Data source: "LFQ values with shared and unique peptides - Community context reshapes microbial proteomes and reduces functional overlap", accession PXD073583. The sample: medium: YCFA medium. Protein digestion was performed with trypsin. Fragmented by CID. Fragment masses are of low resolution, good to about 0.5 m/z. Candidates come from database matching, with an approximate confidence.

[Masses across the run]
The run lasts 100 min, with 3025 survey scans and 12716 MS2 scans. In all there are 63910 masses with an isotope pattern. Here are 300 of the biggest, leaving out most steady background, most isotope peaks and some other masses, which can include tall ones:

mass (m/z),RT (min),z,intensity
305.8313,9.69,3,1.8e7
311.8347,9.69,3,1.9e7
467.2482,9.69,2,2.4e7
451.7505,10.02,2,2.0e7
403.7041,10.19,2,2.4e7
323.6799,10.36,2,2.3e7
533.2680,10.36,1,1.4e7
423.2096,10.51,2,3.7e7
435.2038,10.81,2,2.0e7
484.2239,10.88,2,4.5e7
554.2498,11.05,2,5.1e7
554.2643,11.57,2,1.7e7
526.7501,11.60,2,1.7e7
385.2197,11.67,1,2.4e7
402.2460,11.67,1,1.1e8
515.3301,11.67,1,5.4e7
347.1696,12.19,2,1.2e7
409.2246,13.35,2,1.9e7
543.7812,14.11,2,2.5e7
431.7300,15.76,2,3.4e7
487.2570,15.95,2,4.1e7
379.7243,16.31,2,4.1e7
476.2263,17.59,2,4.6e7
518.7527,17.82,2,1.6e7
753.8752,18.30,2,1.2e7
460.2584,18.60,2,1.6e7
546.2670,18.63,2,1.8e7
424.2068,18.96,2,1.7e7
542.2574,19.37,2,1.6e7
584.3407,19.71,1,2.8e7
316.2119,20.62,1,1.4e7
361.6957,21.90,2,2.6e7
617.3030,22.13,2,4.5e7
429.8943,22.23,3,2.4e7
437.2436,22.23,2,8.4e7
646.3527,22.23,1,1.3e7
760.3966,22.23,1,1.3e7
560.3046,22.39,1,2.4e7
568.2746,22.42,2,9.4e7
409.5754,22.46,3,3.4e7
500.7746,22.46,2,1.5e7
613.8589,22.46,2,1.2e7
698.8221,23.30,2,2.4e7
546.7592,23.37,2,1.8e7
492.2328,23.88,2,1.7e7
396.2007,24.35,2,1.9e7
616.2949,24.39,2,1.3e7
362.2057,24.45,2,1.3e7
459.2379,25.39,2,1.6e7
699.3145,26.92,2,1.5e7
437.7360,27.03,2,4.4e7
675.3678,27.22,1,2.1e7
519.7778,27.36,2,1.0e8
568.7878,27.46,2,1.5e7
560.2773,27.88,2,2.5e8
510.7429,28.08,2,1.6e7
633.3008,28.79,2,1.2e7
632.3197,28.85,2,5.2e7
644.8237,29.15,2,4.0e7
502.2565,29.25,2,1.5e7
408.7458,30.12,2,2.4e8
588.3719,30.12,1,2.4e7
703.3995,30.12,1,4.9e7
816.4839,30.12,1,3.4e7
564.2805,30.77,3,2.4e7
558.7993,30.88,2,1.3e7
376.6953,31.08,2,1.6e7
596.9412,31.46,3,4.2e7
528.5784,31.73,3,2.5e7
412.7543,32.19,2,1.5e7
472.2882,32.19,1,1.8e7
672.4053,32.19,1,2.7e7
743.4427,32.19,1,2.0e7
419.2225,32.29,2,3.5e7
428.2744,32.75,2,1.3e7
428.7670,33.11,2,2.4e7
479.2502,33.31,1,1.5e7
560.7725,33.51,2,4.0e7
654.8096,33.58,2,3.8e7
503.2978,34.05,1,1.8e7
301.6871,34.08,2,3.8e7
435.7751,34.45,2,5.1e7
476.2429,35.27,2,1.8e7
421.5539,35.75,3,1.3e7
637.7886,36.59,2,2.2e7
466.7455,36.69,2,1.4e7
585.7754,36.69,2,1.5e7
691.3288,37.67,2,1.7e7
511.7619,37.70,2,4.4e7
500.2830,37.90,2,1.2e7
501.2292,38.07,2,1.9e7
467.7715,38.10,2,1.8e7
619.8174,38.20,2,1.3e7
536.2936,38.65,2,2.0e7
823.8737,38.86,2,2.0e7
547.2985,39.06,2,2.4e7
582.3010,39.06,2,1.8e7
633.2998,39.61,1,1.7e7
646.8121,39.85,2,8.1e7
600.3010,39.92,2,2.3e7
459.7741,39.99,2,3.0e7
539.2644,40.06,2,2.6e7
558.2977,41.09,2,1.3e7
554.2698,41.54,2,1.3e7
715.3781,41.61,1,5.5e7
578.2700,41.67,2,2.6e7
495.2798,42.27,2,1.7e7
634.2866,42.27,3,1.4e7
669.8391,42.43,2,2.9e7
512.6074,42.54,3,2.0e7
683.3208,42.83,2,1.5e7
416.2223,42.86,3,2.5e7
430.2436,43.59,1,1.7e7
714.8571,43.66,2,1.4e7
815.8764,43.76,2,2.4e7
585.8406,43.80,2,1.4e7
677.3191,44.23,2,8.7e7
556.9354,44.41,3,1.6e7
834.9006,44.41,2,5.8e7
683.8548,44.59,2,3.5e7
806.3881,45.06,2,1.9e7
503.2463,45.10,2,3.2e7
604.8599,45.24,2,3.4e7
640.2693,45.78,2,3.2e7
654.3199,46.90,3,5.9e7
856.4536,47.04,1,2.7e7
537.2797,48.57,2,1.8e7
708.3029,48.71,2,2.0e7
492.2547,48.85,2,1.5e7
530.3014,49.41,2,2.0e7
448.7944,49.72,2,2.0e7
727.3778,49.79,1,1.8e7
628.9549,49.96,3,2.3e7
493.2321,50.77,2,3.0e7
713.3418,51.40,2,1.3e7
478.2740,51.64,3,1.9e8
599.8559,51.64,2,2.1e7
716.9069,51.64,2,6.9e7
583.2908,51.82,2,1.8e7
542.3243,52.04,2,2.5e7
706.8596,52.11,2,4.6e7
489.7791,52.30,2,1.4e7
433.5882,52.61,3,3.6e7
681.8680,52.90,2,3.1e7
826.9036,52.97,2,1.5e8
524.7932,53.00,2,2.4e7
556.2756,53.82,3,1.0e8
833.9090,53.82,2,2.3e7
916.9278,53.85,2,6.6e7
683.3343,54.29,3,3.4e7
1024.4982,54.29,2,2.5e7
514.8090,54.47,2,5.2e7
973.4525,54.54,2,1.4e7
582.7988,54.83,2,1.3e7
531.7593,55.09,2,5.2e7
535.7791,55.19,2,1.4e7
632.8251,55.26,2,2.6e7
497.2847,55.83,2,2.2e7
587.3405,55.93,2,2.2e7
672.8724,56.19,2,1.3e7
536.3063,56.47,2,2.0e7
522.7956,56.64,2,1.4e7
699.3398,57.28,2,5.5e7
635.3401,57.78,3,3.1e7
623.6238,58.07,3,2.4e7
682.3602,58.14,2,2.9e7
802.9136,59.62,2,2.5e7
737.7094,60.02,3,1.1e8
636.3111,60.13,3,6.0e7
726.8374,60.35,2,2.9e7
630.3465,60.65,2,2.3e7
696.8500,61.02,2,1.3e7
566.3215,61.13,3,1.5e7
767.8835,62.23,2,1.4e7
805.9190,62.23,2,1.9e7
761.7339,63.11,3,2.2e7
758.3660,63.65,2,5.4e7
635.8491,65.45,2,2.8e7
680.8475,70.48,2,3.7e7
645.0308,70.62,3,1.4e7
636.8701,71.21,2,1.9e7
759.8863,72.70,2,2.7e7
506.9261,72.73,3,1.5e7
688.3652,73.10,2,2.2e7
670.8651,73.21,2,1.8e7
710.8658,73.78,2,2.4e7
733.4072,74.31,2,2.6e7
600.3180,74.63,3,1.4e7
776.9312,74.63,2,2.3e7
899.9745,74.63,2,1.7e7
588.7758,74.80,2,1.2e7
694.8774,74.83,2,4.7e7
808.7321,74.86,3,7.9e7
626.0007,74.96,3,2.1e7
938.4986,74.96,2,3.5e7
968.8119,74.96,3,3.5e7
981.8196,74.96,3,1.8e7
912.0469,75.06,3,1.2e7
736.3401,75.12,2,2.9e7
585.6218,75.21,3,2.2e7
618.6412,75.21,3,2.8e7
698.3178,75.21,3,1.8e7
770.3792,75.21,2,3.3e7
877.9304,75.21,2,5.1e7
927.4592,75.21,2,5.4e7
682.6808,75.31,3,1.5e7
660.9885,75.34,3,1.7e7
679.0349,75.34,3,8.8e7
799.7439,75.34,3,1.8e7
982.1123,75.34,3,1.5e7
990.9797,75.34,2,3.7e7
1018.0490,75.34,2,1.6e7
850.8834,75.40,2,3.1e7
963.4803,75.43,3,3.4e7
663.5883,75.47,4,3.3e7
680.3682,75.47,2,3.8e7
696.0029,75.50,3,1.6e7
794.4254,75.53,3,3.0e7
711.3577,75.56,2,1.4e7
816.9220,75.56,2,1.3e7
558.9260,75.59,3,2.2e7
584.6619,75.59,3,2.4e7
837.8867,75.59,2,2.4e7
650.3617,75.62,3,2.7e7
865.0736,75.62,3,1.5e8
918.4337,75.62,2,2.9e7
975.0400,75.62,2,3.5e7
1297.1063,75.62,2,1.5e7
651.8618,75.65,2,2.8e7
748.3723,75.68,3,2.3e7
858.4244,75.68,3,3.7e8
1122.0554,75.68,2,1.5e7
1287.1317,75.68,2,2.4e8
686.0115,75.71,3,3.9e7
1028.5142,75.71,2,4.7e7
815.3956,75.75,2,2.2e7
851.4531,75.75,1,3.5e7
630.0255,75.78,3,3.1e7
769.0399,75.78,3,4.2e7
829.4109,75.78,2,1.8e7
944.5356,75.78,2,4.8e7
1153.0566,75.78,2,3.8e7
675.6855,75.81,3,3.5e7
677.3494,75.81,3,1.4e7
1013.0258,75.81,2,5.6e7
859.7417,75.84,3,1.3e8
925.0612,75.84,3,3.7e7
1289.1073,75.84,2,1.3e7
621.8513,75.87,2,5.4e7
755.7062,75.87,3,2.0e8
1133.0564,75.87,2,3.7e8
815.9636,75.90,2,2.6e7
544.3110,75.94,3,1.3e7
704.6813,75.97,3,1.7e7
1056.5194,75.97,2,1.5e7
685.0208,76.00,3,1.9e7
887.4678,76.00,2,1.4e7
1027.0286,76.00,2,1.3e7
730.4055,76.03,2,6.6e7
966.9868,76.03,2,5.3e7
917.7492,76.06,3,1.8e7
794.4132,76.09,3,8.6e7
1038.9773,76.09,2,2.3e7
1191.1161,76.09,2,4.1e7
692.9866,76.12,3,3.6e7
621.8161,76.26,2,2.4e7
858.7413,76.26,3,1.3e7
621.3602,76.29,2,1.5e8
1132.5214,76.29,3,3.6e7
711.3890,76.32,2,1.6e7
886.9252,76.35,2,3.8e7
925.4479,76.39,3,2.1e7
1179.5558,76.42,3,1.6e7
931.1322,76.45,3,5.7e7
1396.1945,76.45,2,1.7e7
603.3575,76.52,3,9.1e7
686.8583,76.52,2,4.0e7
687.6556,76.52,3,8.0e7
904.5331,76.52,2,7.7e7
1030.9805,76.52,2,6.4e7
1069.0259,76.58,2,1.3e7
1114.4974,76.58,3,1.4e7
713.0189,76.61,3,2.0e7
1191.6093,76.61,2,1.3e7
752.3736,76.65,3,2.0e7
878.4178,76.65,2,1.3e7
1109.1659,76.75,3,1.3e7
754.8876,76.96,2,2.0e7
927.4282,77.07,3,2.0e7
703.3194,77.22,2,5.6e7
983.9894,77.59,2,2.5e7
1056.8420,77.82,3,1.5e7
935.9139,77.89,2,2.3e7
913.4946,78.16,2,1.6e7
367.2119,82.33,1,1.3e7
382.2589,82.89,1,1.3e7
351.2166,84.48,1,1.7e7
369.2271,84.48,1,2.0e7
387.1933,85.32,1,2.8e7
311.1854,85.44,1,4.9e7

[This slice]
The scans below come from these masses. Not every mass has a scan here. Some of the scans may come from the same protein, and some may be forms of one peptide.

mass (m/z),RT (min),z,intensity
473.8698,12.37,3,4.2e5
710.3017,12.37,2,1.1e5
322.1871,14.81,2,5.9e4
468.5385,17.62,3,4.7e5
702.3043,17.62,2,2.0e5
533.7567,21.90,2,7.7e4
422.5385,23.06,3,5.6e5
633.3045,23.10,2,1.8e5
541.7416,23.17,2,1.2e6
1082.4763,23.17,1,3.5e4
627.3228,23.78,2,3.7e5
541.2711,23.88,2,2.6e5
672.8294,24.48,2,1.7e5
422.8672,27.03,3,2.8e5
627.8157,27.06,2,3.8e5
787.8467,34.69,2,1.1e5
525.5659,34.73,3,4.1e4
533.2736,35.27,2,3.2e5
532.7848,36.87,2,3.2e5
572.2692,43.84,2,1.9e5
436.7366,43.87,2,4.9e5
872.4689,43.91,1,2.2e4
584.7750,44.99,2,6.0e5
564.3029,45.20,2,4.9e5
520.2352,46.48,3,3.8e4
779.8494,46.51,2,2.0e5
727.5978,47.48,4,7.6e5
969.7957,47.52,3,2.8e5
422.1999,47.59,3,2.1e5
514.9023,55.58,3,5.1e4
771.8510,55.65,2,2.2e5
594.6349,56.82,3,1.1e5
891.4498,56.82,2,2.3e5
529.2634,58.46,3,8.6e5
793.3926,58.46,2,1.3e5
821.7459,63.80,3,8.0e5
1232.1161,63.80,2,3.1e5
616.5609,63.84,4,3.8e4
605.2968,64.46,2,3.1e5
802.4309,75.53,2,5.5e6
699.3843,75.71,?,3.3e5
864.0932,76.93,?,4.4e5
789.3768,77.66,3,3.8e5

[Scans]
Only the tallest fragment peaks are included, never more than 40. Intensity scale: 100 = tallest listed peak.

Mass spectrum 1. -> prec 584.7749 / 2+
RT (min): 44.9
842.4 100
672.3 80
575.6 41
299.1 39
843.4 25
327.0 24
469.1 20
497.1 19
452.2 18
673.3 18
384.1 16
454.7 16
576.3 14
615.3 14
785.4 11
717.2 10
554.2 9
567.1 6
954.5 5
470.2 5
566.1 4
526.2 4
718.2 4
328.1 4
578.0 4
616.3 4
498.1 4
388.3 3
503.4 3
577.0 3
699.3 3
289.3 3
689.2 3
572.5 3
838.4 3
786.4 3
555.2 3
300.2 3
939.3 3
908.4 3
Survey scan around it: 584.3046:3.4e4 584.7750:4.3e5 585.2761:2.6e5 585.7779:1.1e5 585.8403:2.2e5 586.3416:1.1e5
Identified fragments: {"289.3": "y2", "452.2": "y3", "615.3": "y4", "672.3": "y5", "785.4": "y6", "842.4": "y7", "503.4": "y8^2", "327.0": "b2", "384.1": "b3", "497.1": "b4", "554.2": "b5", "717.2": "b6", "699.3": "b6-H2O", "299.1": "a2", "469.1": "a4", "526.2": "a5", "575.6": "precursor-H2O^2", "498.1": "b4 iso1", "555.2": "b5 iso1", "616.3": "y4 iso1", "673.3": "y5 iso1", "718.2": "b6 iso1", "786.4": "y6 iso1", "843.4": "y7 iso1"}
Peptide matches:
1) YYGLGYYNR 99%
Source protein: Multiple sugar transport system substrate-binding protein (SAMN02745229_01490, A0A1M5YHI3, Butyrivibrio fibrisolvens)

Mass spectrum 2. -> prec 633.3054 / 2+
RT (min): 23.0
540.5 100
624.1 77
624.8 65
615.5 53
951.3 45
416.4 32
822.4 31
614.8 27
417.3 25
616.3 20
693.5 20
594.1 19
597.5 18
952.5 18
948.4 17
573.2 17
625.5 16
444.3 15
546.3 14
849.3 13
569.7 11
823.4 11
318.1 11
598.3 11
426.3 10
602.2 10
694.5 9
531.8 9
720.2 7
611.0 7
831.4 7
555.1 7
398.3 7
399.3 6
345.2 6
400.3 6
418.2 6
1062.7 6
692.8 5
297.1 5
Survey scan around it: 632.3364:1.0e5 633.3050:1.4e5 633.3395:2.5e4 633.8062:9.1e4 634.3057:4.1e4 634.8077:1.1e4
Identified fragments: {"318.1": "y3", "546.3": "y5", "693.5": "y6", "822.4": "y7", "951.3": "y8", "540.5": "y9^2", "444.3": "b4", "573.2": "b5", "720.2": "b6", "849.3": "b7", "948.4": "b8", "297.1": "b3-H2O", "426.3": "b4-H2O", "555.1": "b5-H2O", "831.4": "b7-H2O", "416.4": "a4 or b7-H2O^2", "624.1": "precursor-H2O^2", "694.5": "y6 iso1", "823.4": "y7 iso1", "952.5": "y8 iso1"}
Peptide matches:
1) ADKEEFEVNGK 99%
Source protein: Uncharacterized protein (SAMN02745229_04003, A0A1M6G0C2, Butyrivibrio fibrisolvens)

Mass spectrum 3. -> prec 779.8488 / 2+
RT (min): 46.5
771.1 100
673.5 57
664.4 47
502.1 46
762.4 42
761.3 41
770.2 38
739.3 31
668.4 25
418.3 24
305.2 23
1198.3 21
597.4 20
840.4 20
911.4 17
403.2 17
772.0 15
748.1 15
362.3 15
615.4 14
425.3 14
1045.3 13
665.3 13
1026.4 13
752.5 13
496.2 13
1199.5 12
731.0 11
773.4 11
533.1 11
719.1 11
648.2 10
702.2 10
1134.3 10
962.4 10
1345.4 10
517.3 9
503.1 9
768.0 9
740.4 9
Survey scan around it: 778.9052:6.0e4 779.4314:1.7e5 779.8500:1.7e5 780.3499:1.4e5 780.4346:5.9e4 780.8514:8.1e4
Identified fragments: {"425.3": "y3", "496.2": "y4", "597.4": "y5", "668.4": "y6", "739.3": "y7", "840.4": "y8", "911.4": "y9", "1026.4": "y10", "1345.4": "y13", "673.5": "y13^2", "418.3": "b4", "533.1": "b5", "648.2": "b6", "962.4": "b10", "1134.3": "b12", "664.4": "y13-H2O^2", "702.2": "b7-NH3", "771.1": "precursor-H2O^2", "740.4": "y7 iso1"}
Peptide matches:
1) VNM[+15.9949]GDDATAATAFMK 99%
Source protein: Listeria/Bacterioides repeat-containing protein (SAMN02745229_03511, A0A1M6DFM6, Butyrivibrio fibrisolvens)

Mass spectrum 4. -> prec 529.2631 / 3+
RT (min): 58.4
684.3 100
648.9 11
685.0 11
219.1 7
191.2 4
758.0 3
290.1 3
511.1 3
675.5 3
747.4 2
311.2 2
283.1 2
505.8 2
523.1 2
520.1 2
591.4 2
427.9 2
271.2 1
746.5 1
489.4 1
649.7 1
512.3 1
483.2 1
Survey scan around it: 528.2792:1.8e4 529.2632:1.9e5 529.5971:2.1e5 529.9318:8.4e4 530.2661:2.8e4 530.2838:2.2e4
Identified fragments: {"648.9": "y11^2", "684.3": "y12^2", "758.0": "y13^2", "505.8": "y13^3", "219.1": "b2", "290.1": "b3", "311.2": "b6^2", "747.4": "y6-H2O", "675.5": "y12-H2O^2", "191.2": "a2"}
Peptide matches:
1) AFADSESLVKDFEK 90%
Source protein: Uncharacterized protein (SAMN02745229_04003, A0A1M6G0C2, Butyrivibrio fibrisolvens)

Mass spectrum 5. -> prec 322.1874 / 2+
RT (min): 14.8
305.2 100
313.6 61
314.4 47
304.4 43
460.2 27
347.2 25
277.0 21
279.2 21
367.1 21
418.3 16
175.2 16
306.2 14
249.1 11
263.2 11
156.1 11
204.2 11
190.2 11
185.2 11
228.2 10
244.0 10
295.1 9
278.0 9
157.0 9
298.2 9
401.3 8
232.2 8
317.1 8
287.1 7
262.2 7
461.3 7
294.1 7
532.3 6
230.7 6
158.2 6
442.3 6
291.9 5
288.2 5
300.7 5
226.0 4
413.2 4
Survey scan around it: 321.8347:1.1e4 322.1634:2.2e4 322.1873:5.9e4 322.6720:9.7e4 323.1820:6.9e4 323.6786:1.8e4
Identified fragments: none made
Peptide matches: unknown

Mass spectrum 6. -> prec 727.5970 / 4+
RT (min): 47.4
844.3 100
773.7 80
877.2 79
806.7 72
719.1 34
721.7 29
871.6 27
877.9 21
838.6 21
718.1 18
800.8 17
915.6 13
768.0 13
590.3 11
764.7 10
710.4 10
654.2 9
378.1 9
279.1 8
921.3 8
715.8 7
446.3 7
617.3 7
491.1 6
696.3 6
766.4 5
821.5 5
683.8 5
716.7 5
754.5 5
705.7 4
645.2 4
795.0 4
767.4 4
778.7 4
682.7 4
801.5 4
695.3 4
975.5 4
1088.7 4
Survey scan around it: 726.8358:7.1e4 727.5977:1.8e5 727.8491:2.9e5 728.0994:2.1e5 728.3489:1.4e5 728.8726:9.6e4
Identified fragments: {"446.3": "y4", "617.3": "y6", "975.5": "y9", "683.8": "y12^2", "754.5": "y20^3", "773.7": "y21^3", "806.7": "y22^3", "877.2": "y24^3", "279.1": "b2", "378.1": "b3", "491.1": "b4", "590.3": "b5", "764.7": "b20^3", "710.4": "y19-H2O^3"}
Peptide matches:
1) YDVLVGNAHVTDKEYEVDENGNPTTK 99%
Source protein: Listeria/Bacterioides repeat-containing protein (SAMN02745229_03511, A0A1M6DFM6, Butyrivibrio fibrisolvens)

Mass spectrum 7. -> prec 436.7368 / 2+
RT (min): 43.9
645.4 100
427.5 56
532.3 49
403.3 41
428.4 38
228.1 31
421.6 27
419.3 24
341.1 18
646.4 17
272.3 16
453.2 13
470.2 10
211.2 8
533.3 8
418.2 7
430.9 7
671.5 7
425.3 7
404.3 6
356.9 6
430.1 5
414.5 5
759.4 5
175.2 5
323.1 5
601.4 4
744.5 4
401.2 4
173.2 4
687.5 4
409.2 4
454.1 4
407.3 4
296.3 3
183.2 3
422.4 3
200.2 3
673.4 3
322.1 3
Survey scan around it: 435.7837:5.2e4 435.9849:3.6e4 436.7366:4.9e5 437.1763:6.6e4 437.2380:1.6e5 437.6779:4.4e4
Identified fragments: {"175.2": "y1", "272.3": "y2", "403.3": "y3", "532.3": "y4", "645.4": "y5", "759.4": "y6", "228.1": "b2", "341.1": "b3", "470.2": "b4", "601.4": "b5", "211.2": "b2-NH3", "453.2": "b4-NH3", "200.2": "a2", "427.5": "precursor-H2O^2", "404.3": "y3 iso1", "454.1": "b4-NH3 iso1", "533.3": "y4 iso1", "646.4": "y5 iso1"}
Peptide matches:
1) LNLEMPR 99%
Source protein: Multiple sugar transport system substrate-binding protein (SAMN02745229_01490, A0A1M5YHI3, Butyrivibrio fibrisolvens)

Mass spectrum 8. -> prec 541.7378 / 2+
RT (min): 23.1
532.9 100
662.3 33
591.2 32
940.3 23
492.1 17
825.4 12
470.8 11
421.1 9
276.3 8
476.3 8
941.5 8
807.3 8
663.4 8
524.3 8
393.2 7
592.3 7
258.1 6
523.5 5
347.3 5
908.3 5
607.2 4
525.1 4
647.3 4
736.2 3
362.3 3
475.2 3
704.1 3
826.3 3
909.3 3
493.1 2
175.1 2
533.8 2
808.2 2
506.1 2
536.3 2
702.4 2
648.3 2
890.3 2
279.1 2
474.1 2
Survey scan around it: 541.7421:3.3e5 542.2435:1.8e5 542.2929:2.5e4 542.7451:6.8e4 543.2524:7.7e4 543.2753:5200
Identified fragments: {"175.1": "y1", "276.3": "y2", "347.3": "y3", "476.3": "y4", "591.2": "y5", "662.3": "y6", "825.4": "y7", "940.3": "y8", "470.8": "y8^2", "421.1": "b4", "492.1": "b5", "607.2": "b6", "736.2": "b7", "807.3": "b8", "908.3": "b9", "393.2": "a4", "532.9": "precursor-H2O^2", "493.1": "b5 iso1", "592.3": "y5 iso1", "663.4": "y6 iso1", "826.3": "y7 iso1", "909.3": "b9 iso1", "941.5": "y8 iso1"}
Peptide matches:
1) AADYADEATR 90%
Source protein: Multiple sugar transport system substrate-binding protein (SAMN02745229_01490, A0A1M5YHI3, Butyrivibrio fibrisolvens)

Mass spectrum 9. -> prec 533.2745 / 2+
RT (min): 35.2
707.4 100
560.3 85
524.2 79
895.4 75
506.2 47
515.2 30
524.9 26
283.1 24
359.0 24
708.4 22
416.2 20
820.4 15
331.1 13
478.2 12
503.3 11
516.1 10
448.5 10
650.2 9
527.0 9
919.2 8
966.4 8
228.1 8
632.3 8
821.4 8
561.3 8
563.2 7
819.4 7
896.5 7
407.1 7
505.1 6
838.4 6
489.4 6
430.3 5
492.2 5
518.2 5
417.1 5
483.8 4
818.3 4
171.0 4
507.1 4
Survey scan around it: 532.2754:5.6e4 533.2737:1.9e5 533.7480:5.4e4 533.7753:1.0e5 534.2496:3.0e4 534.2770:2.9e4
Identified fragments: {"416.2": "y4", "503.3": "y5", "560.3": "y6", "707.4": "y7", "838.4": "y8", "895.4": "y9", "448.5": "y9^2", "966.4": "y10", "483.8": "y10^2", "171.0": "b2", "228.1": "b3", "359.0": "b4", "506.2": "b5", "563.2": "b6", "650.2": "b7", "818.3": "b9", "919.2": "b10", "820.4": "y8-H2O", "632.3": "b7-H2O", "331.1": "a4", "478.2": "a5", "524.2": "precursor-H2O^2", "417.1": "y4 iso1", "507.1": "b5 iso1", "561.3": "y6 iso1", "708.4": "y7 iso1", "896.5": "y9 iso1"}
Peptide matches:
1) VAGMFGSPATK 99%
Source protein: Uncharacterized protein (SAMN02745229_04003, A0A1M6G0C2, Butyrivibrio fibrisolvens)

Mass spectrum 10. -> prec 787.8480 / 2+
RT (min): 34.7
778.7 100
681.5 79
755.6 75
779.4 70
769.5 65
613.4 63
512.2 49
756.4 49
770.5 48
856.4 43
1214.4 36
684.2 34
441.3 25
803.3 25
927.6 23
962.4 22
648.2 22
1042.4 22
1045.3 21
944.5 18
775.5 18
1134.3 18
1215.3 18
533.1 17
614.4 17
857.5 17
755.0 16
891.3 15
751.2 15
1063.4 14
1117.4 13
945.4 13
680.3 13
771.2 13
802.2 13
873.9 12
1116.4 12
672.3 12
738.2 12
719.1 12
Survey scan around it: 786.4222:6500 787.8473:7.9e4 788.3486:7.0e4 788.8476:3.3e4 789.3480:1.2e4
Relative to scan 3, the neutral mass is about 16.00 Da heavier. Recurring here: scan 3's b5, b6, b10 and b12. Shifted by that mass: that scan's y3 to 441.3, y4 to 512.2, y5 to 613.4, y6 to 684.2, y7 to 755.6.
Identified fragments: {"441.3": "y3", "512.2": "y4", "613.4": "y5", "684.2": "y6", "755.6": "y7", "856.4": "y8", "927.6": "y9", "1042.4": "y10", "1214.4": "y12", "681.5": "y13^2", "533.1": "b5", "648.2": "b6", "719.1": "b7", "891.3": "b9", "962.4": "b10", "1063.4": "b11", "1134.3": "b12", "802.2": "b8-H2O", "803.3": "b8-NH3", "944.5": "b10-H2O", "1045.3": "b11-H2O", "1116.4": "b12-H2O", "1117.4": "b12-NH3", "738.2": "y14^2 or y7-NH3", "778.7": "precursor-H2O^2", "614.4": "y5 iso1", "857.5": "y8 iso1", "1215.3": "y12 iso1"}
Peptide matches:
1) VNM[+15.9949]GDDATAATAFM[+15.9949]K 99%
Source protein: Listeria/Bacterioides repeat-containing protein (SAMN02745229_03511, A0A1M6DFM6, Butyrivibrio fibrisolvens)

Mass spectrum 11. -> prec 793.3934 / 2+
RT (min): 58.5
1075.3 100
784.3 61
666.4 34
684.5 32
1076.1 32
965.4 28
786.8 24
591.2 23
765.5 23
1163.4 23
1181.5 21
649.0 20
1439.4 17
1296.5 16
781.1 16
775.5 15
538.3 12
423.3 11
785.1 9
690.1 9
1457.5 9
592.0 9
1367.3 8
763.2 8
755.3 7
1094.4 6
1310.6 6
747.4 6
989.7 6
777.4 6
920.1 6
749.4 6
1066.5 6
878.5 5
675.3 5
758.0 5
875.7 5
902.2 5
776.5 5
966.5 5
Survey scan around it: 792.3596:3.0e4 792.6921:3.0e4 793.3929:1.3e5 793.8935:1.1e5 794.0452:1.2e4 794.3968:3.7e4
Identified fragments: {"423.3": "y3", "538.3": "y4", "666.4": "y5", "765.5": "y6", "878.5": "y7", "965.4": "y8", "1094.4": "y9", "1181.5": "y10", "591.2": "y10^2", "1296.5": "y11", "1367.3": "y12", "684.5": "y12^2", "758.0": "y13^2", "1163.4": "b11", "1310.6": "b12", "1439.4": "b13", "747.4": "y6-H2O", "675.3": "y12-H2O^2", "690.1": "b7-H2O", "902.2": "b9-H2O", "649.0": "y11^2 or y5-NH3", "784.3": "precursor-H2O^2", "966.5": "y8 iso1"}
Peptide matches:
1) AFADSESLVKDFEK 99%
Source protein: Uncharacterized protein (SAMN02745229_04003, A0A1M6G0C2, Butyrivibrio fibrisolvens)

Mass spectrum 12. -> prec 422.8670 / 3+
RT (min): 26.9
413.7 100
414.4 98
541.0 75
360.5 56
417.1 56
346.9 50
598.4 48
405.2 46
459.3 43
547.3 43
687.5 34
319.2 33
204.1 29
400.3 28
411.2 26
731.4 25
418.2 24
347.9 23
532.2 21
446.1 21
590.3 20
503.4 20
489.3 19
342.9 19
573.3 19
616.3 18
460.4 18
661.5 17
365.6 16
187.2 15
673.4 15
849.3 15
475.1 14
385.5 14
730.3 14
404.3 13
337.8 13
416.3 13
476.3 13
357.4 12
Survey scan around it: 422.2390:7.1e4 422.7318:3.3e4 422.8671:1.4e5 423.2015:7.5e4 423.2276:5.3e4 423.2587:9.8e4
Identified fragments: {"204.1": "y2", "319.2": "y3", "418.2": "y4", "547.3": "y5", "541.0": "y9^2", "598.4": "y10^2", "573.3": "b5", "849.3": "b7", "475.1": "b8^2", "400.3": "y4-H2O", "187.2": "b2 or y2-NH3", "416.3": "b7-H2O^2 or a4", "417.1": "precursor-H2O^3"}
Peptide matches:
1) ADKEEFEVN[+0.9840]GK 99%
Source protein: Uncharacterized protein (SAMN02745229_04003, A0A1M6G0C2, Butyrivibrio fibrisolvens)

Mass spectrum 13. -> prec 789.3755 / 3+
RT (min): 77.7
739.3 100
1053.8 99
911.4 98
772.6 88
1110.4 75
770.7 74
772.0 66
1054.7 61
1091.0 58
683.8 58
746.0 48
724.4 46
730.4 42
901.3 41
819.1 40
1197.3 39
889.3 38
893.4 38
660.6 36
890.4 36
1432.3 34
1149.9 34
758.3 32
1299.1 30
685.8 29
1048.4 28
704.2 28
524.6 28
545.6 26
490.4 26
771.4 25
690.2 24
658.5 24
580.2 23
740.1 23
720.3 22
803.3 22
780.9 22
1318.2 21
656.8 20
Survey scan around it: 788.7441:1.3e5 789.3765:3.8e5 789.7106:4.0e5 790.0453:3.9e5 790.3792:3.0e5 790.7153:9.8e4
Identified fragments: {"658.5": "y6", "901.3": "y8", "1048.4": "y9", "739.3": "y14^2", "758.3": "b7", "889.3": "b8", "911.4": "b17^2", "1053.8": "b20^2", "1110.4": "b21^2", "724.4": "b14-H2O^2"}
Peptide matches:
1) DGDLEDLMGGDVTFDQIDAVLK 90%
Source protein: Uncharacterized protein (SAMN02745229_04003, A0A1M6G0C2, Butyrivibrio fibrisolvens)

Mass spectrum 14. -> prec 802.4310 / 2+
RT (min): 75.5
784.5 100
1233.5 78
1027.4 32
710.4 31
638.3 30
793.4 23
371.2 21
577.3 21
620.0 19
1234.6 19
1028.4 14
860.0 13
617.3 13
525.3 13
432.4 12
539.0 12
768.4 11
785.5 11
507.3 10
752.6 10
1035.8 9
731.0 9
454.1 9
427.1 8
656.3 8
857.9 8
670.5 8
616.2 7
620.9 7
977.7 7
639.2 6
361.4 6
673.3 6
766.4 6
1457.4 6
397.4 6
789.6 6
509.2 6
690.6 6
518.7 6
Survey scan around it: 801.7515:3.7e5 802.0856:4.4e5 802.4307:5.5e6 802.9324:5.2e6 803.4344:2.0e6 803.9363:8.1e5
Identified fragments: {"577.3": "y4", "690.6": "y5", "1035.8": "y8", "518.7": "y8^2", "1233.5": "y10", "617.3": "y10^2", "710.4": "y12^2", "371.2": "b4", "1027.4": "b10", "509.2": "y8-H2O^2", "638.3": "a7", "793.4": "precursor-H2O^2", "1028.4": "b10 iso1", "1234.6": "y10 iso1"}
Peptide matches:
1) ALGEPTPTFIPWFK 90%
Source protein: Listeria/Bacterioides repeat-containing protein (SAMN02745229_03511, A0A1M6DFM6, Butyrivibrio fibrisolvens)

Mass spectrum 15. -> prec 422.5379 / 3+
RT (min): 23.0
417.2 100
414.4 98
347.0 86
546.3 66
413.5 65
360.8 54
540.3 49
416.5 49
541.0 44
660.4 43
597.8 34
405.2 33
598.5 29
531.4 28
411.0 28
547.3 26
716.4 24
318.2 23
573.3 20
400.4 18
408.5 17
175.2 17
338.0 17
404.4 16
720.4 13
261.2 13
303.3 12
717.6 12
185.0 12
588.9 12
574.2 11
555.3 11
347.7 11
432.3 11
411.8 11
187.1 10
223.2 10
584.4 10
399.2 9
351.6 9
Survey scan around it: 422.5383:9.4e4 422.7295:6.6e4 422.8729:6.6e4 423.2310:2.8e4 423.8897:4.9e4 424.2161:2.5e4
Same neutral mass as scan 2, in a different charge state and at about the same time. Recurring here: that scan's b5, b6, y3, y5 and y9^2.
Identified fragments: {"318.2": "y3", "417.2": "y4", "546.3": "y5", "347.0": "y6^2", "540.3": "y9^2", "597.8": "y10^2", "187.1": "b2", "573.3": "b5", "720.4": "b6", "555.3": "b5-H2O", "360.8": "b6^2 or y9^3", "399.2": "y10^3 or y4-H2O", "547.3": "y5 iso1"}
Peptide matches:
1) ADKEEFEVNGK 99%
Source protein: Uncharacterized protein (SAMN02745229_04003, A0A1M6G0C2, Butyrivibrio fibrisolvens)

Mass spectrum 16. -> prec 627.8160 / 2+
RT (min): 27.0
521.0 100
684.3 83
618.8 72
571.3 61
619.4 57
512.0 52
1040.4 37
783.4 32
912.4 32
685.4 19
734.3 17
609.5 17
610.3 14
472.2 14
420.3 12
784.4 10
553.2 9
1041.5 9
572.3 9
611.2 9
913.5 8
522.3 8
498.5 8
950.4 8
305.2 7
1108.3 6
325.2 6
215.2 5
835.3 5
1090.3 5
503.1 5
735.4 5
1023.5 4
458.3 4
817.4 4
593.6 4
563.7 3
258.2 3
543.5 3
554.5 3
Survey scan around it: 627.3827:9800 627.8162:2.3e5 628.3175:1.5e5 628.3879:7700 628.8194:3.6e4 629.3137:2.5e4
Identified fragments: {"305.2": "y3", "420.3": "y4", "684.3": "y6", "783.4": "y7", "912.4": "y8", "1040.4": "y9", "521.0": "y9^2", "215.2": "b2", "472.2": "b4", "734.3": "b6", "835.3": "b7", "950.4": "b8", "1023.5": "y9-NH3", "512.0": "y9-H2O^2", "325.2": "b3-H2O", "553.2": "b5-H2O", "817.4": "b7-H2O", "571.3": "b5 or y10^2", "618.8": "precursor-H2O^2", "685.4": "y6 iso1", "735.4": "b6 iso1", "784.4": "y7 iso1", "913.5": "y8 iso1", "1041.5": "y9 iso1"}
Peptide matches:
1) ITQEVYTN[+0.9840]GTK 99%
Source protein: Uncharacterized protein (SAMN02745229_04003, A0A1M6G0C2, Butyrivibrio fibrisolvens)

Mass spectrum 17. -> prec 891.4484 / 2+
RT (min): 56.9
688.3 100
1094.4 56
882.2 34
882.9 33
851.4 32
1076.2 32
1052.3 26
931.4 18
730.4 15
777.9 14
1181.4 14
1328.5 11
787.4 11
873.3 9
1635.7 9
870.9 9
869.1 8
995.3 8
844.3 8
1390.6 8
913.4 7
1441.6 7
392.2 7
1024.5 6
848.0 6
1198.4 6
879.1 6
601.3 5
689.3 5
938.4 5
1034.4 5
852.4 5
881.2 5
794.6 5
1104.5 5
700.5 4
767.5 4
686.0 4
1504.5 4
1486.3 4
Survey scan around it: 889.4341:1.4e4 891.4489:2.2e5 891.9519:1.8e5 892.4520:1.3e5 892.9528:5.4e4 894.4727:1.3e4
Identified fragments: {"392.2": "y3", "688.3": "y6", "851.4": "y7", "938.4": "y8", "995.3": "y9", "1052.3": "y10", "1181.4": "y11", "1328.5": "y12", "1441.6": "y13", "777.9": "y14^2", "601.3": "b5", "730.4": "b6", "787.4": "b7", "844.3": "b8", "931.4": "b9", "1094.4": "b10", "1390.6": "b13", "1635.7": "b15", "1034.4": "y10-H2O", "913.4": "b9-H2O", "882.2": "precursor-H2O^2", "689.3": "y6 iso1", "852.4": "y7 iso1"}
Peptide matches:
1) VQILFEGGSYPAQNMK 99%
Source protein: Uncharacterized protein (SAMN02745229_04003, A0A1M6G0C2, Butyrivibrio fibrisolvens)

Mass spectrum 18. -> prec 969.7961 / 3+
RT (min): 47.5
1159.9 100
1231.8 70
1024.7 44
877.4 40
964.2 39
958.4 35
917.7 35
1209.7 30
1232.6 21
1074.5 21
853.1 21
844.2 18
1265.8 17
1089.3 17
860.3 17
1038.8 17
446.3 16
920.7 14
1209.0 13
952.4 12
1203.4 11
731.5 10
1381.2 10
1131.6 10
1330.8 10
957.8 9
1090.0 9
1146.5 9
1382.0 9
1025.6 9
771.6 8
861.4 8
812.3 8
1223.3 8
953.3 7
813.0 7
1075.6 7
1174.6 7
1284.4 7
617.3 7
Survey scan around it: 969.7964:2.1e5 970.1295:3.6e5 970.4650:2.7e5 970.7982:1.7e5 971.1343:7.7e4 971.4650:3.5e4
Same neutral mass as scan 6, in a different charge state and at about the same time. The peaks in common include scan 6's y4, y6 and y24^3.
Identified fragments: {"446.3": "y4", "617.3": "y6", "731.5": "y7", "860.3": "y8", "1074.5": "y10", "1203.4": "y11", "812.3": "y14^2", "920.7": "y16^2", "1038.8": "y18^2", "1159.9": "y21^2", "1209.0": "y22^2", "1265.8": "y23^2", "877.4": "y24^3", "1284.4": "b12", "771.6": "b14^2", "853.1": "b15^2", "917.7": "b16^2", "1024.7": "b18^2", "1089.3": "b19^2", "1146.5": "b20^2", "1174.6": "b21^2", "1231.8": "b22^2", "1330.8": "b24^2", "1381.2": "b25^2", "952.4": "b9-NH3", "861.4": "y8 iso1", "953.3": "b9-NH3 iso1", "1075.6": "y10 iso1"}
Peptide matches:
1) YDVLVGNAHVTDKEYEVDENGNPTTK 99%
Source protein: Listeria/Bacterioides repeat-containing protein (SAMN02745229_03511, A0A1M6DFM6, Butyrivibrio fibrisolvens)

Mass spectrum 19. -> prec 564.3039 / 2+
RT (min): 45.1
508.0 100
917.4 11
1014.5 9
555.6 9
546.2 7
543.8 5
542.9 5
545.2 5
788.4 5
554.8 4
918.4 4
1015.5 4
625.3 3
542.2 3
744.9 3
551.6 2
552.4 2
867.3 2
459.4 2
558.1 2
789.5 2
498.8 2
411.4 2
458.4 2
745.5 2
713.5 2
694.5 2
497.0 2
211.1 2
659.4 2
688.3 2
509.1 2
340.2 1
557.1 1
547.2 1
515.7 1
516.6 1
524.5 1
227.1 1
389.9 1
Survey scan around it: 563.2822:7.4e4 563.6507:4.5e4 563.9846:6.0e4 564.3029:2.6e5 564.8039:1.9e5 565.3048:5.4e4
Identified fragments: {"625.3": "y5", "788.4": "y6", "917.4": "y7", "1014.5": "y8", "508.0": "y8^2", "555.6": "precursor-H2O^2", "789.5": "y6 iso1", "918.4": "y7 iso1", "1015.5": "y8 iso1"}
Peptide matches:
1) IPEYTLTYK 95%
Source protein: Listeria/Bacterioides repeat-containing protein (SAMN02745229_03511, A0A1M6DFM6, Butyrivibrio fibrisolvens)

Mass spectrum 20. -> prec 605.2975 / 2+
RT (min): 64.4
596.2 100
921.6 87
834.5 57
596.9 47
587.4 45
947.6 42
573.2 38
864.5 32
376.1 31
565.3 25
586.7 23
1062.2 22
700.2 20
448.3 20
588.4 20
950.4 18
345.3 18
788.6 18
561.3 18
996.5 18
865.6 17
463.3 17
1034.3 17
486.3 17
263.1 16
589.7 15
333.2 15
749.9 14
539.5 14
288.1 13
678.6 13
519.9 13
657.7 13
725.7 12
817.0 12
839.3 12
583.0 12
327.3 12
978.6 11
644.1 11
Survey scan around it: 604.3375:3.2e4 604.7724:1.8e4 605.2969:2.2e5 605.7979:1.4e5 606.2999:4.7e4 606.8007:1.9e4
Identified fragments: {"834.5": "y6", "947.6": "y7", "263.1": "b2", "376.1": "b3", "596.2": "precursor-H2O^2"}
Peptide matches:
1) M[+15.9949]DITFYLYK 35%
2) anything else 65%
Source protein: Uncharacterized protein (SAMN02745229_04003, A0A1M6G0C2, Butyrivibrio fibrisolvens), if the peptide is right

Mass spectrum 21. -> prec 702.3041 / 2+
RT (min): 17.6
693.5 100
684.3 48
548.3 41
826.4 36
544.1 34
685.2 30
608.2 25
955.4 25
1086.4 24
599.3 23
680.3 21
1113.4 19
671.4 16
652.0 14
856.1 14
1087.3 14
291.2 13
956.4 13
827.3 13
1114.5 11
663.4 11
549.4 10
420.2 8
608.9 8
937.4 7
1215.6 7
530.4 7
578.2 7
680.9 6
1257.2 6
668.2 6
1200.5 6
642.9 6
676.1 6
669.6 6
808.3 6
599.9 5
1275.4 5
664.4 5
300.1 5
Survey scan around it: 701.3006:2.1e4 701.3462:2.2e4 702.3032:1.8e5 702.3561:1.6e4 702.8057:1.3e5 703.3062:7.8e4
Identified fragments: {"291.2": "y3", "420.2": "y4", "548.3": "y5", "663.4": "y6", "826.4": "y7", "955.4": "y8", "1086.4": "y9", "544.1": "y9^2", "1215.6": "y10", "608.2": "y10^2", "652.0": "y11^2", "578.2": "b5", "856.1": "b7", "1113.4": "b9", "1200.5": "b10", "530.4": "y5-H2O", "808.3": "y7-H2O", "937.4": "y8-H2O", "599.3": "y10-H2O^2", "642.9": "y11-H2O^2", "300.1": "b3-H2O", "693.5": "precursor-H2O^2", "549.4": "y5 iso1", "664.4": "y6 iso1", "827.3": "y7 iso1", "956.4": "y8 iso1", "1087.3": "y9 iso1", "1114.5": "b9 iso1"}
Peptide matches:
1) TSEMEYDKESGK 99%
Source protein: Uncharacterized protein (SAMN02745229_04003, A0A1M6G0C2, Butyrivibrio fibrisolvens)

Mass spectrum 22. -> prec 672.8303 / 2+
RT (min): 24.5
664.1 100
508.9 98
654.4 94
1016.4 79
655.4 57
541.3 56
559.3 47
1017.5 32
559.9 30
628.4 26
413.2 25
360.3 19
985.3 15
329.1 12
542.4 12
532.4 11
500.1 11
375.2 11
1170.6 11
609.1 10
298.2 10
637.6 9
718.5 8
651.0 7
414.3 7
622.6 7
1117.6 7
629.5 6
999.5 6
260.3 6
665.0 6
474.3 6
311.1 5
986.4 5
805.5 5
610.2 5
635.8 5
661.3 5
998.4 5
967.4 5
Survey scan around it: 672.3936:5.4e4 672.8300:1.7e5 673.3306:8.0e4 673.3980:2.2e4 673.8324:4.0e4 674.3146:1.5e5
Identified fragments: none made
Peptide matches: no confident match

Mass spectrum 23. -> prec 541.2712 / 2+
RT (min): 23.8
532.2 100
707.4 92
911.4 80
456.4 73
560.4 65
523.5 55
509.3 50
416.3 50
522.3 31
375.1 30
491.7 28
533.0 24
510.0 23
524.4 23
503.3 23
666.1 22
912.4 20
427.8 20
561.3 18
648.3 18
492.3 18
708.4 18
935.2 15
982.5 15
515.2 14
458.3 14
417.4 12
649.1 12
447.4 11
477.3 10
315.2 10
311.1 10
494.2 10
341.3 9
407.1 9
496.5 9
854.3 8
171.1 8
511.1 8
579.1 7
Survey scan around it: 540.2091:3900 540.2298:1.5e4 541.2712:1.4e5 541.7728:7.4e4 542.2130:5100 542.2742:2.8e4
Against scan 9, this peptide measures about 15.99 Da heavier. Recurring here: that scan's b2, y4, y5, y6 and y7. Shifted by that mass, divided by the ion's charge: scan 9's b4 to 375.1, b5 to 522.3, b6 to 579.1, y9 to 911.4, y9^2 to 456.4.
Identified fragments: {"416.3": "y4", "503.3": "y5", "560.4": "y6", "707.4": "y7", "427.8": "y8^2", "911.4": "y9", "456.4": "y9^2", "982.5": "y10", "491.7": "y10^2", "171.1": "b2", "375.1": "b4", "522.3": "b5", "579.1": "b6", "447.4": "y9-H2O^2", "648.3": "b7-H2O", "494.2": "a5", "532.2": "precursor-H2O^2", "417.4": "y4 iso1", "561.3": "y6 iso1", "708.4": "y7 iso1", "912.4": "y9 iso1"}
Peptide matches:
1) VAGM[+15.9949]FGSPATK 99%
Source protein: Uncharacterized protein (SAMN02745229_04003, A0A1M6G0C2, Butyrivibrio fibrisolvens)

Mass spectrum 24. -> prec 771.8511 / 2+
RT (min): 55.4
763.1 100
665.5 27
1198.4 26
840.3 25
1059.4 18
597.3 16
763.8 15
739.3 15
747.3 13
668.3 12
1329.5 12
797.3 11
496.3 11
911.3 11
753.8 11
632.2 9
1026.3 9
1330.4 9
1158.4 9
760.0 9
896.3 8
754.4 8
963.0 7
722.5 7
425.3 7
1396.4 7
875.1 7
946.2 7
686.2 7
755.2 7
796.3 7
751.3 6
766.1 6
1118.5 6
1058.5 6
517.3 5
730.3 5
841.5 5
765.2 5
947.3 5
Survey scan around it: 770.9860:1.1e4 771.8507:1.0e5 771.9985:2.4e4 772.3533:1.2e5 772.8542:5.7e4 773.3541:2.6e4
Compared with scan 3, this peptide measures about 16.00 Da lighter. Shared peaks include scan 3's y3, y4, y5, y6, y7, y8, y9 and y10. Moved by the same mass: that scan's b5 to 517.3, b6 to 632.2, b10 to 946.2, b12 to 1118.5, y13 to 1329.5.
Identified fragments: {"425.3": "y3", "496.3": "y4", "597.3": "y5", "668.3": "y6", "739.3": "y7", "840.3": "y8", "911.3": "y9", "1026.3": "y10", "1198.4": "y12", "1329.5": "y13", "665.5": "y13^2", "517.3": "b5", "632.2": "b6", "875.1": "b9", "946.2": "b10", "1118.5": "b12", "1396.4": "b14", "686.2": "b7-NH3", "763.1": "precursor-H2O^2", "841.5": "y8 iso1", "947.3": "b10 iso1", "1330.4": "y13 iso1"}
Peptide matches:
1) VNMGDDATAATAFMK 99%
Source protein: Listeria/Bacterioides repeat-containing protein (SAMN02745229_03511, A0A1M6DFM6, Butyrivibrio fibrisolvens)

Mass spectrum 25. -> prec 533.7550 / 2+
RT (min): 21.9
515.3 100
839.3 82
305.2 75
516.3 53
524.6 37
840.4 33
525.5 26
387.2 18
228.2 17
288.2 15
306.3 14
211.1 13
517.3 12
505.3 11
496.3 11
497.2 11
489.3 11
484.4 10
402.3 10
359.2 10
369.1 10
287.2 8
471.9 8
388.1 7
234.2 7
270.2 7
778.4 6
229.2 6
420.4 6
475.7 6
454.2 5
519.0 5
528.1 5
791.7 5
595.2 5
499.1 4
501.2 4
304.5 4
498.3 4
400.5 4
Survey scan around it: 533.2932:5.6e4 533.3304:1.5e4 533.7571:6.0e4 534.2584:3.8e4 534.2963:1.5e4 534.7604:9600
Identified fragments: {"496.3": "y4", "595.2": "y5", "839.3": "y7", "420.4": "y7^2", "484.4": "y8^2", "228.2": "b2", "211.1": "b2-NH3", "454.2": "b4-H2O", "524.6": "precursor-H2O^2", "840.4": "y7 iso1"}
Peptide matches:
1) VQDEVGYEK 98%
Source protein: Ribosomal protein L11 methyltransferase (prmA, A0A1M5Z904, Butyrivibrio fibrisolvens)

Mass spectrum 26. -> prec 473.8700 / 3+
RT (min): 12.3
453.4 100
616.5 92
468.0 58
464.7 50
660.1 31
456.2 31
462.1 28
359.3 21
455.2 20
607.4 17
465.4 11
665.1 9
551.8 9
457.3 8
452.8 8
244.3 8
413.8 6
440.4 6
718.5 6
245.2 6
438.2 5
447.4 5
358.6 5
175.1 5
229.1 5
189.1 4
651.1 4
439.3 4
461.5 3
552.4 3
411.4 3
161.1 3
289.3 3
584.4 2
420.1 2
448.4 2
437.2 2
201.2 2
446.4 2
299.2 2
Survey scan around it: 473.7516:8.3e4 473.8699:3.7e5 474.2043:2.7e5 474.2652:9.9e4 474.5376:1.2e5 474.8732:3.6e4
Compared with scan 21, the neutral mass is about 15.99 Da heavier. Recurring here: that scan's y4. Shifted by that mass, divided by the ion's charge: scan 21's y9^2 to 551.8, y10^2 to 616.5, y11^2 to 660.1.
Identified fragments: {"420.1": "y4", "413.8": "y7^2", "551.8": "y9^2", "616.5": "y10^2", "660.1": "y11^2", "189.1": "b2", "607.4": "y10-H2O^2", "161.1": "a2", "468.0": "precursor-H2O^3"}
Peptide matches:
1) TSEM[+15.9949]EYDKESGK 98%
Source protein: Uncharacterized protein (SAMN02745229_04003, A0A1M6G0C2, Butyrivibrio fibrisolvens)

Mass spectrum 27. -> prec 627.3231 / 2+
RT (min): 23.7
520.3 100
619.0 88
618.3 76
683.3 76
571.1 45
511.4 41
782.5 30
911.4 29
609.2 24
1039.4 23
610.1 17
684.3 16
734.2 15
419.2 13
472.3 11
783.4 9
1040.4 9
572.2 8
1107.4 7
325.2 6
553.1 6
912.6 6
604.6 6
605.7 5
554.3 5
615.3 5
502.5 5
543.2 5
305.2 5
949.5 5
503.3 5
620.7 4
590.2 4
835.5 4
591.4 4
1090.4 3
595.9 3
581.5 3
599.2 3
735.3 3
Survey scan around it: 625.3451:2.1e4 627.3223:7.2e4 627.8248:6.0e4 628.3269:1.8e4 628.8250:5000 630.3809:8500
Relative to scan 16, the neutral mass is about 0.99 Da lighter. Recurring here: that scan's b4, b6, b7 and y3.
Identified fragments: {"305.2": "y3", "419.2": "y4", "520.3": "y5", "683.3": "y6", "782.5": "y7", "911.4": "y8", "1039.4": "y9", "472.3": "b4", "734.2": "b6", "835.5": "b7", "949.5": "b8", "1107.4": "b10", "511.4": "y9-H2O^2", "325.2": "b3-H2O", "553.1": "b5-H2O", "1090.4": "b10-NH3", "571.1": "b5 or y10^2", "618.3": "precursor-H2O^2", "684.3": "y6 iso1", "735.3": "b6 iso1", "783.4": "y7 iso1", "912.6": "y8 iso1", "1040.4": "y9 iso1"}
Peptide matches:
1) ITQEVYTNGTK 99%
Source protein: Uncharacterized protein (SAMN02745229_04003, A0A1M6G0C2, Butyrivibrio fibrisolvens)

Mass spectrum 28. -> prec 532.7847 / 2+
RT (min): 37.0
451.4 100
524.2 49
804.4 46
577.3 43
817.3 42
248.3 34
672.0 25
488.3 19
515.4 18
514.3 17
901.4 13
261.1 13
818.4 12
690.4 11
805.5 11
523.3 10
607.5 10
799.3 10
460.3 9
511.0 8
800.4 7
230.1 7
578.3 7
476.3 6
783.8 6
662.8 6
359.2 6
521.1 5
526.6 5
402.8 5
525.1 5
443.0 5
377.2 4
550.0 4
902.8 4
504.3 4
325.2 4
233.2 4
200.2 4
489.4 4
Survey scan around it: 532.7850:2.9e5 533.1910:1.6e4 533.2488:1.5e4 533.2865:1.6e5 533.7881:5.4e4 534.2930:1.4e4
Identified fragments: {"248.3": "y2", "377.2": "y3", "476.3": "y4", "577.3": "y5", "690.4": "y6", "804.4": "y7", "402.8": "y7^2", "451.4": "y8^2", "261.1": "b2", "488.3": "b4", "817.3": "b7", "230.1": "y2-H2O", "359.2": "y3-H2O", "799.3": "b7-H2O", "233.2": "a2", "460.3": "a4", "901.4": "y8 or b8-NH3", "524.2": "precursor-H2O^2", "489.4": "b4 iso1", "578.3": "y5 iso1", "805.5": "y7 iso1", "818.4": "b7 iso1"}
Peptide matches:
1) YPNITVETK 99%
Source protein: Multiple sugar transport system substrate-binding protein (SAMN02745229_01490, A0A1M5YHI3, Butyrivibrio fibrisolvens)

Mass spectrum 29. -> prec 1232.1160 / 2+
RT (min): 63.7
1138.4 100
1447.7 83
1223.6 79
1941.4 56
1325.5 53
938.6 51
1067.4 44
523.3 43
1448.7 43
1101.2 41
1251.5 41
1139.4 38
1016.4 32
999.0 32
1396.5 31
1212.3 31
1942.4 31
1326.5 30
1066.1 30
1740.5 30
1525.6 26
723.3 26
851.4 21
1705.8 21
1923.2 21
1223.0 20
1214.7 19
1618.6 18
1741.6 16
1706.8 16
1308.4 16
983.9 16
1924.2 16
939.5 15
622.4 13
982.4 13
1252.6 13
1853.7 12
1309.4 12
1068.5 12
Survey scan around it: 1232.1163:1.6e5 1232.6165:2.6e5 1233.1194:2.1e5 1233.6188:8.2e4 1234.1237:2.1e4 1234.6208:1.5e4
Identified fragments: {"523.3": "y4", "622.4": "y5", "723.3": "y6", "851.4": "y8", "938.6": "y9", "1067.4": "y10", "1138.4": "y11", "1251.5": "y12", "1447.7": "y14", "1618.6": "y16", "1705.8": "y17", "983.9": "y19^2", "1101.2": "y21^2", "1016.4": "b9", "1212.3": "b11", "1325.5": "b12", "1396.5": "b13", "1525.6": "b14", "1740.5": "b17", "1308.4": "b12-NH3", "1223.0": "precursor-H2O^2", "939.5": "y9 iso1", "1068.5": "y10 iso1", "1139.4": "y11 iso1", "1252.6": "y12 iso1", "1309.4": "b12-NH3 iso1", "1326.5": "b12 iso1", "1448.7": "y14 iso1", "1706.8": "y17 iso1", "1741.6": "b17 iso1"}
Peptide matches:
1) YVAYNFSGNPVIAESGATVNVYK 99%
Source protein: Cellulose binding domain-containing protein (SAMN02745229_02376, A0A1M5ZKB9, Butyrivibrio fibrisolvens)

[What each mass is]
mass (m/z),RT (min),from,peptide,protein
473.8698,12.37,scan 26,TSEM[+15.9949]EYDKESGK,Uncharacterized protein (A0A1M6G0C2)
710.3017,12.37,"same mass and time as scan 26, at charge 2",TSEM[+15.9949]EYDKESGK,Uncharacterized protein (A0A1M6G0C2)
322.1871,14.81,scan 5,unknown,-
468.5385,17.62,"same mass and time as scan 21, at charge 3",TSEMEYDKESGK,Uncharacterized protein (A0A1M6G0C2)
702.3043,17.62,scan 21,TSEMEYDKESGK,Uncharacterized protein (A0A1M6G0C2)
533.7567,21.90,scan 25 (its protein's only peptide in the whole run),VQDEVGYEK,prmA (rests on one peptide)
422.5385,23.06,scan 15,ADKEEFEVNGK,Uncharacterized protein (A0A1M6G0C2)
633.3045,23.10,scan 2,ADKEEFEVNGK,Uncharacterized protein (A0A1M6G0C2)
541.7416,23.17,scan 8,AADYADEATR,Multiple sugar transport system substrate-binding protein (A0A1M5YHI3)
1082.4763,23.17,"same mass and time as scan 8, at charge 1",AADYADEATR,Multiple sugar transport system substrate-binding protein (A0A1M5YHI3)
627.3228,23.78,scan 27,ITQEVYTNGTK,Uncharacterized protein (A0A1M6G0C2)
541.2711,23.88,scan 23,VAGM[+15.9949]FGSPATK,Uncharacterized protein (A0A1M6G0C2)
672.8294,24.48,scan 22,unknown,-
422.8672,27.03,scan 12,ADKEEFEVN[+0.9840]GK,Uncharacterized protein (A0A1M6G0C2)
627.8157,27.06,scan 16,ITQEVYTN[+0.9840]GTK,Uncharacterized protein (A0A1M6G0C2)
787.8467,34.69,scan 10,VNM[+15.9949]GDDATAATAFM[+15.9949]K,Listeria/Bacterioides repeat-containing protein (A0A1M6DFM6)
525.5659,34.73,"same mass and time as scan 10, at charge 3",VNM[+15.9949]GDDATAATAFM[+15.9949]K,Listeria/Bacterioides repeat-containing protein (A0A1M6DFM6)
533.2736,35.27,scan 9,VAGMFGSPATK,Uncharacterized protein (A0A1M6G0C2)
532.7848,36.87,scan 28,YPNITVETK,Multiple sugar transport system substrate-binding protein (A0A1M5YHI3)
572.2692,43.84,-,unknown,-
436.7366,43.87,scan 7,LNLEMPR,Multiple sugar transport system substrate-binding protein (A0A1M5YHI3)
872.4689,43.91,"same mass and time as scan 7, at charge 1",LNLEMPR,Multiple sugar transport system substrate-binding protein (A0A1M5YHI3)
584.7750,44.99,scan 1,YYGLGYYNR,Multiple sugar transport system substrate-binding protein (A0A1M5YHI3)
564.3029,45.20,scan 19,IPEYTLTYK,Listeria/Bacterioides repeat-containing protein (A0A1M6DFM6)
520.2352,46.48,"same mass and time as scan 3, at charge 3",VNM[+15.9949]GDDATAATAFMK,Listeria/Bacterioides repeat-containing protein (A0A1M6DFM6)
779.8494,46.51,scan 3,VNM[+15.9949]GDDATAATAFMK,Listeria/Bacterioides repeat-containing protein (A0A1M6DFM6)
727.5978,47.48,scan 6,YDVLVGNAHVTDKEYEVDENGNPTTK,Listeria/Bacterioides repeat-containing protein (A0A1M6DFM6)
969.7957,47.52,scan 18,YDVLVGNAHVTDKEYEVDENGNPTTK,Listeria/Bacterioides repeat-containing protein (A0A1M6DFM6)
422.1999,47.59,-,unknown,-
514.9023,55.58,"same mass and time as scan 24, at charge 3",VNMGDDATAATAFMK,Listeria/Bacterioides repeat-containing protein (A0A1M6DFM6)
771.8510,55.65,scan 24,VNMGDDATAATAFMK,Listeria/Bacterioides repeat-containing protein (A0A1M6DFM6)
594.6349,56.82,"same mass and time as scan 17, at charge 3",VQILFEGGSYPAQNMK,Uncharacterized protein (A0A1M6G0C2)
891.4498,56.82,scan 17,VQILFEGGSYPAQNMK,Uncharacterized protein (A0A1M6G0C2)
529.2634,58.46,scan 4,AFADSESLVKDFEK,Uncharacterized protein (A0A1M6G0C2)
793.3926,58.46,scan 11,AFADSESLVKDFEK,Uncharacterized protein (A0A1M6G0C2)
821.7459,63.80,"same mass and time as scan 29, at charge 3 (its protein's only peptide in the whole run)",YVAYNFSGNPVIAESGATVNVYK,Cellulose binding domain-containing protein (A0A1M5ZKB9) (rests on one peptide)
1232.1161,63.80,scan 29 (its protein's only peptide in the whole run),YVAYNFSGNPVIAESGATVNVYK,Cellulose binding domain-containing protein (A0A1M5ZKB9) (rests on one peptide)
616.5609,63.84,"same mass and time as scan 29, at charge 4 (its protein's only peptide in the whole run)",YVAYNFSGNPVIAESGATVNVYK,Cellulose binding domain-containing protein (A0A1M5ZKB9) (rests on one peptide)
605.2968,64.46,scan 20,M[+15.9949]DITFYLYK (only a guess),"Uncharacterized protein (A0A1M6G0C2), if the peptide is right"
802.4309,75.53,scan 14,ALGEPTPTFIPWFK,Listeria/Bacterioides repeat-containing protein (A0A1M6DFM6)
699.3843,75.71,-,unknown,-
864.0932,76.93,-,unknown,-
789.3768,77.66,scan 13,DGDLEDLMGGDVTFDQIDAVLK,Uncharacterized protein (A0A1M6G0C2)

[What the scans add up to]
- Scans 1, 7, 8 and 28: 4 peptides of Multiple sugar transport system substrate-binding protein (SAMN02745229_01490, A0A1M5YHI3, Butyrivibrio fibrisolvens). These scans cover residues 75-83, 174-180, 205-213 and 469-478 of its 517 residues.
- Scans 2, 4, 9, 11, 12, 13, 15, 16, 17, 21, 23, 26 and 27: 7 peptides of Uncharacterized protein (SAMN02745229_04003, A0A1M6G0C2, Butyrivibrio fibrisolvens). These scans cover residues 89-99, 198-233, 247-257, 343-358 and 378-400 of its 495 residues. Scan 20 may belong here too.
- Scans 3, 6, 10, 14, 18, 19 and 24: 4 peptides of Listeria/Bacterioides repeat-containing protein (SAMN02745229_03511, A0A1M6DFM6, Butyrivibrio fibrisolvens). These scans cover residues 1391-1416, 1432-1445, 1489-1503 and 1557-1565 of its 1639 residues.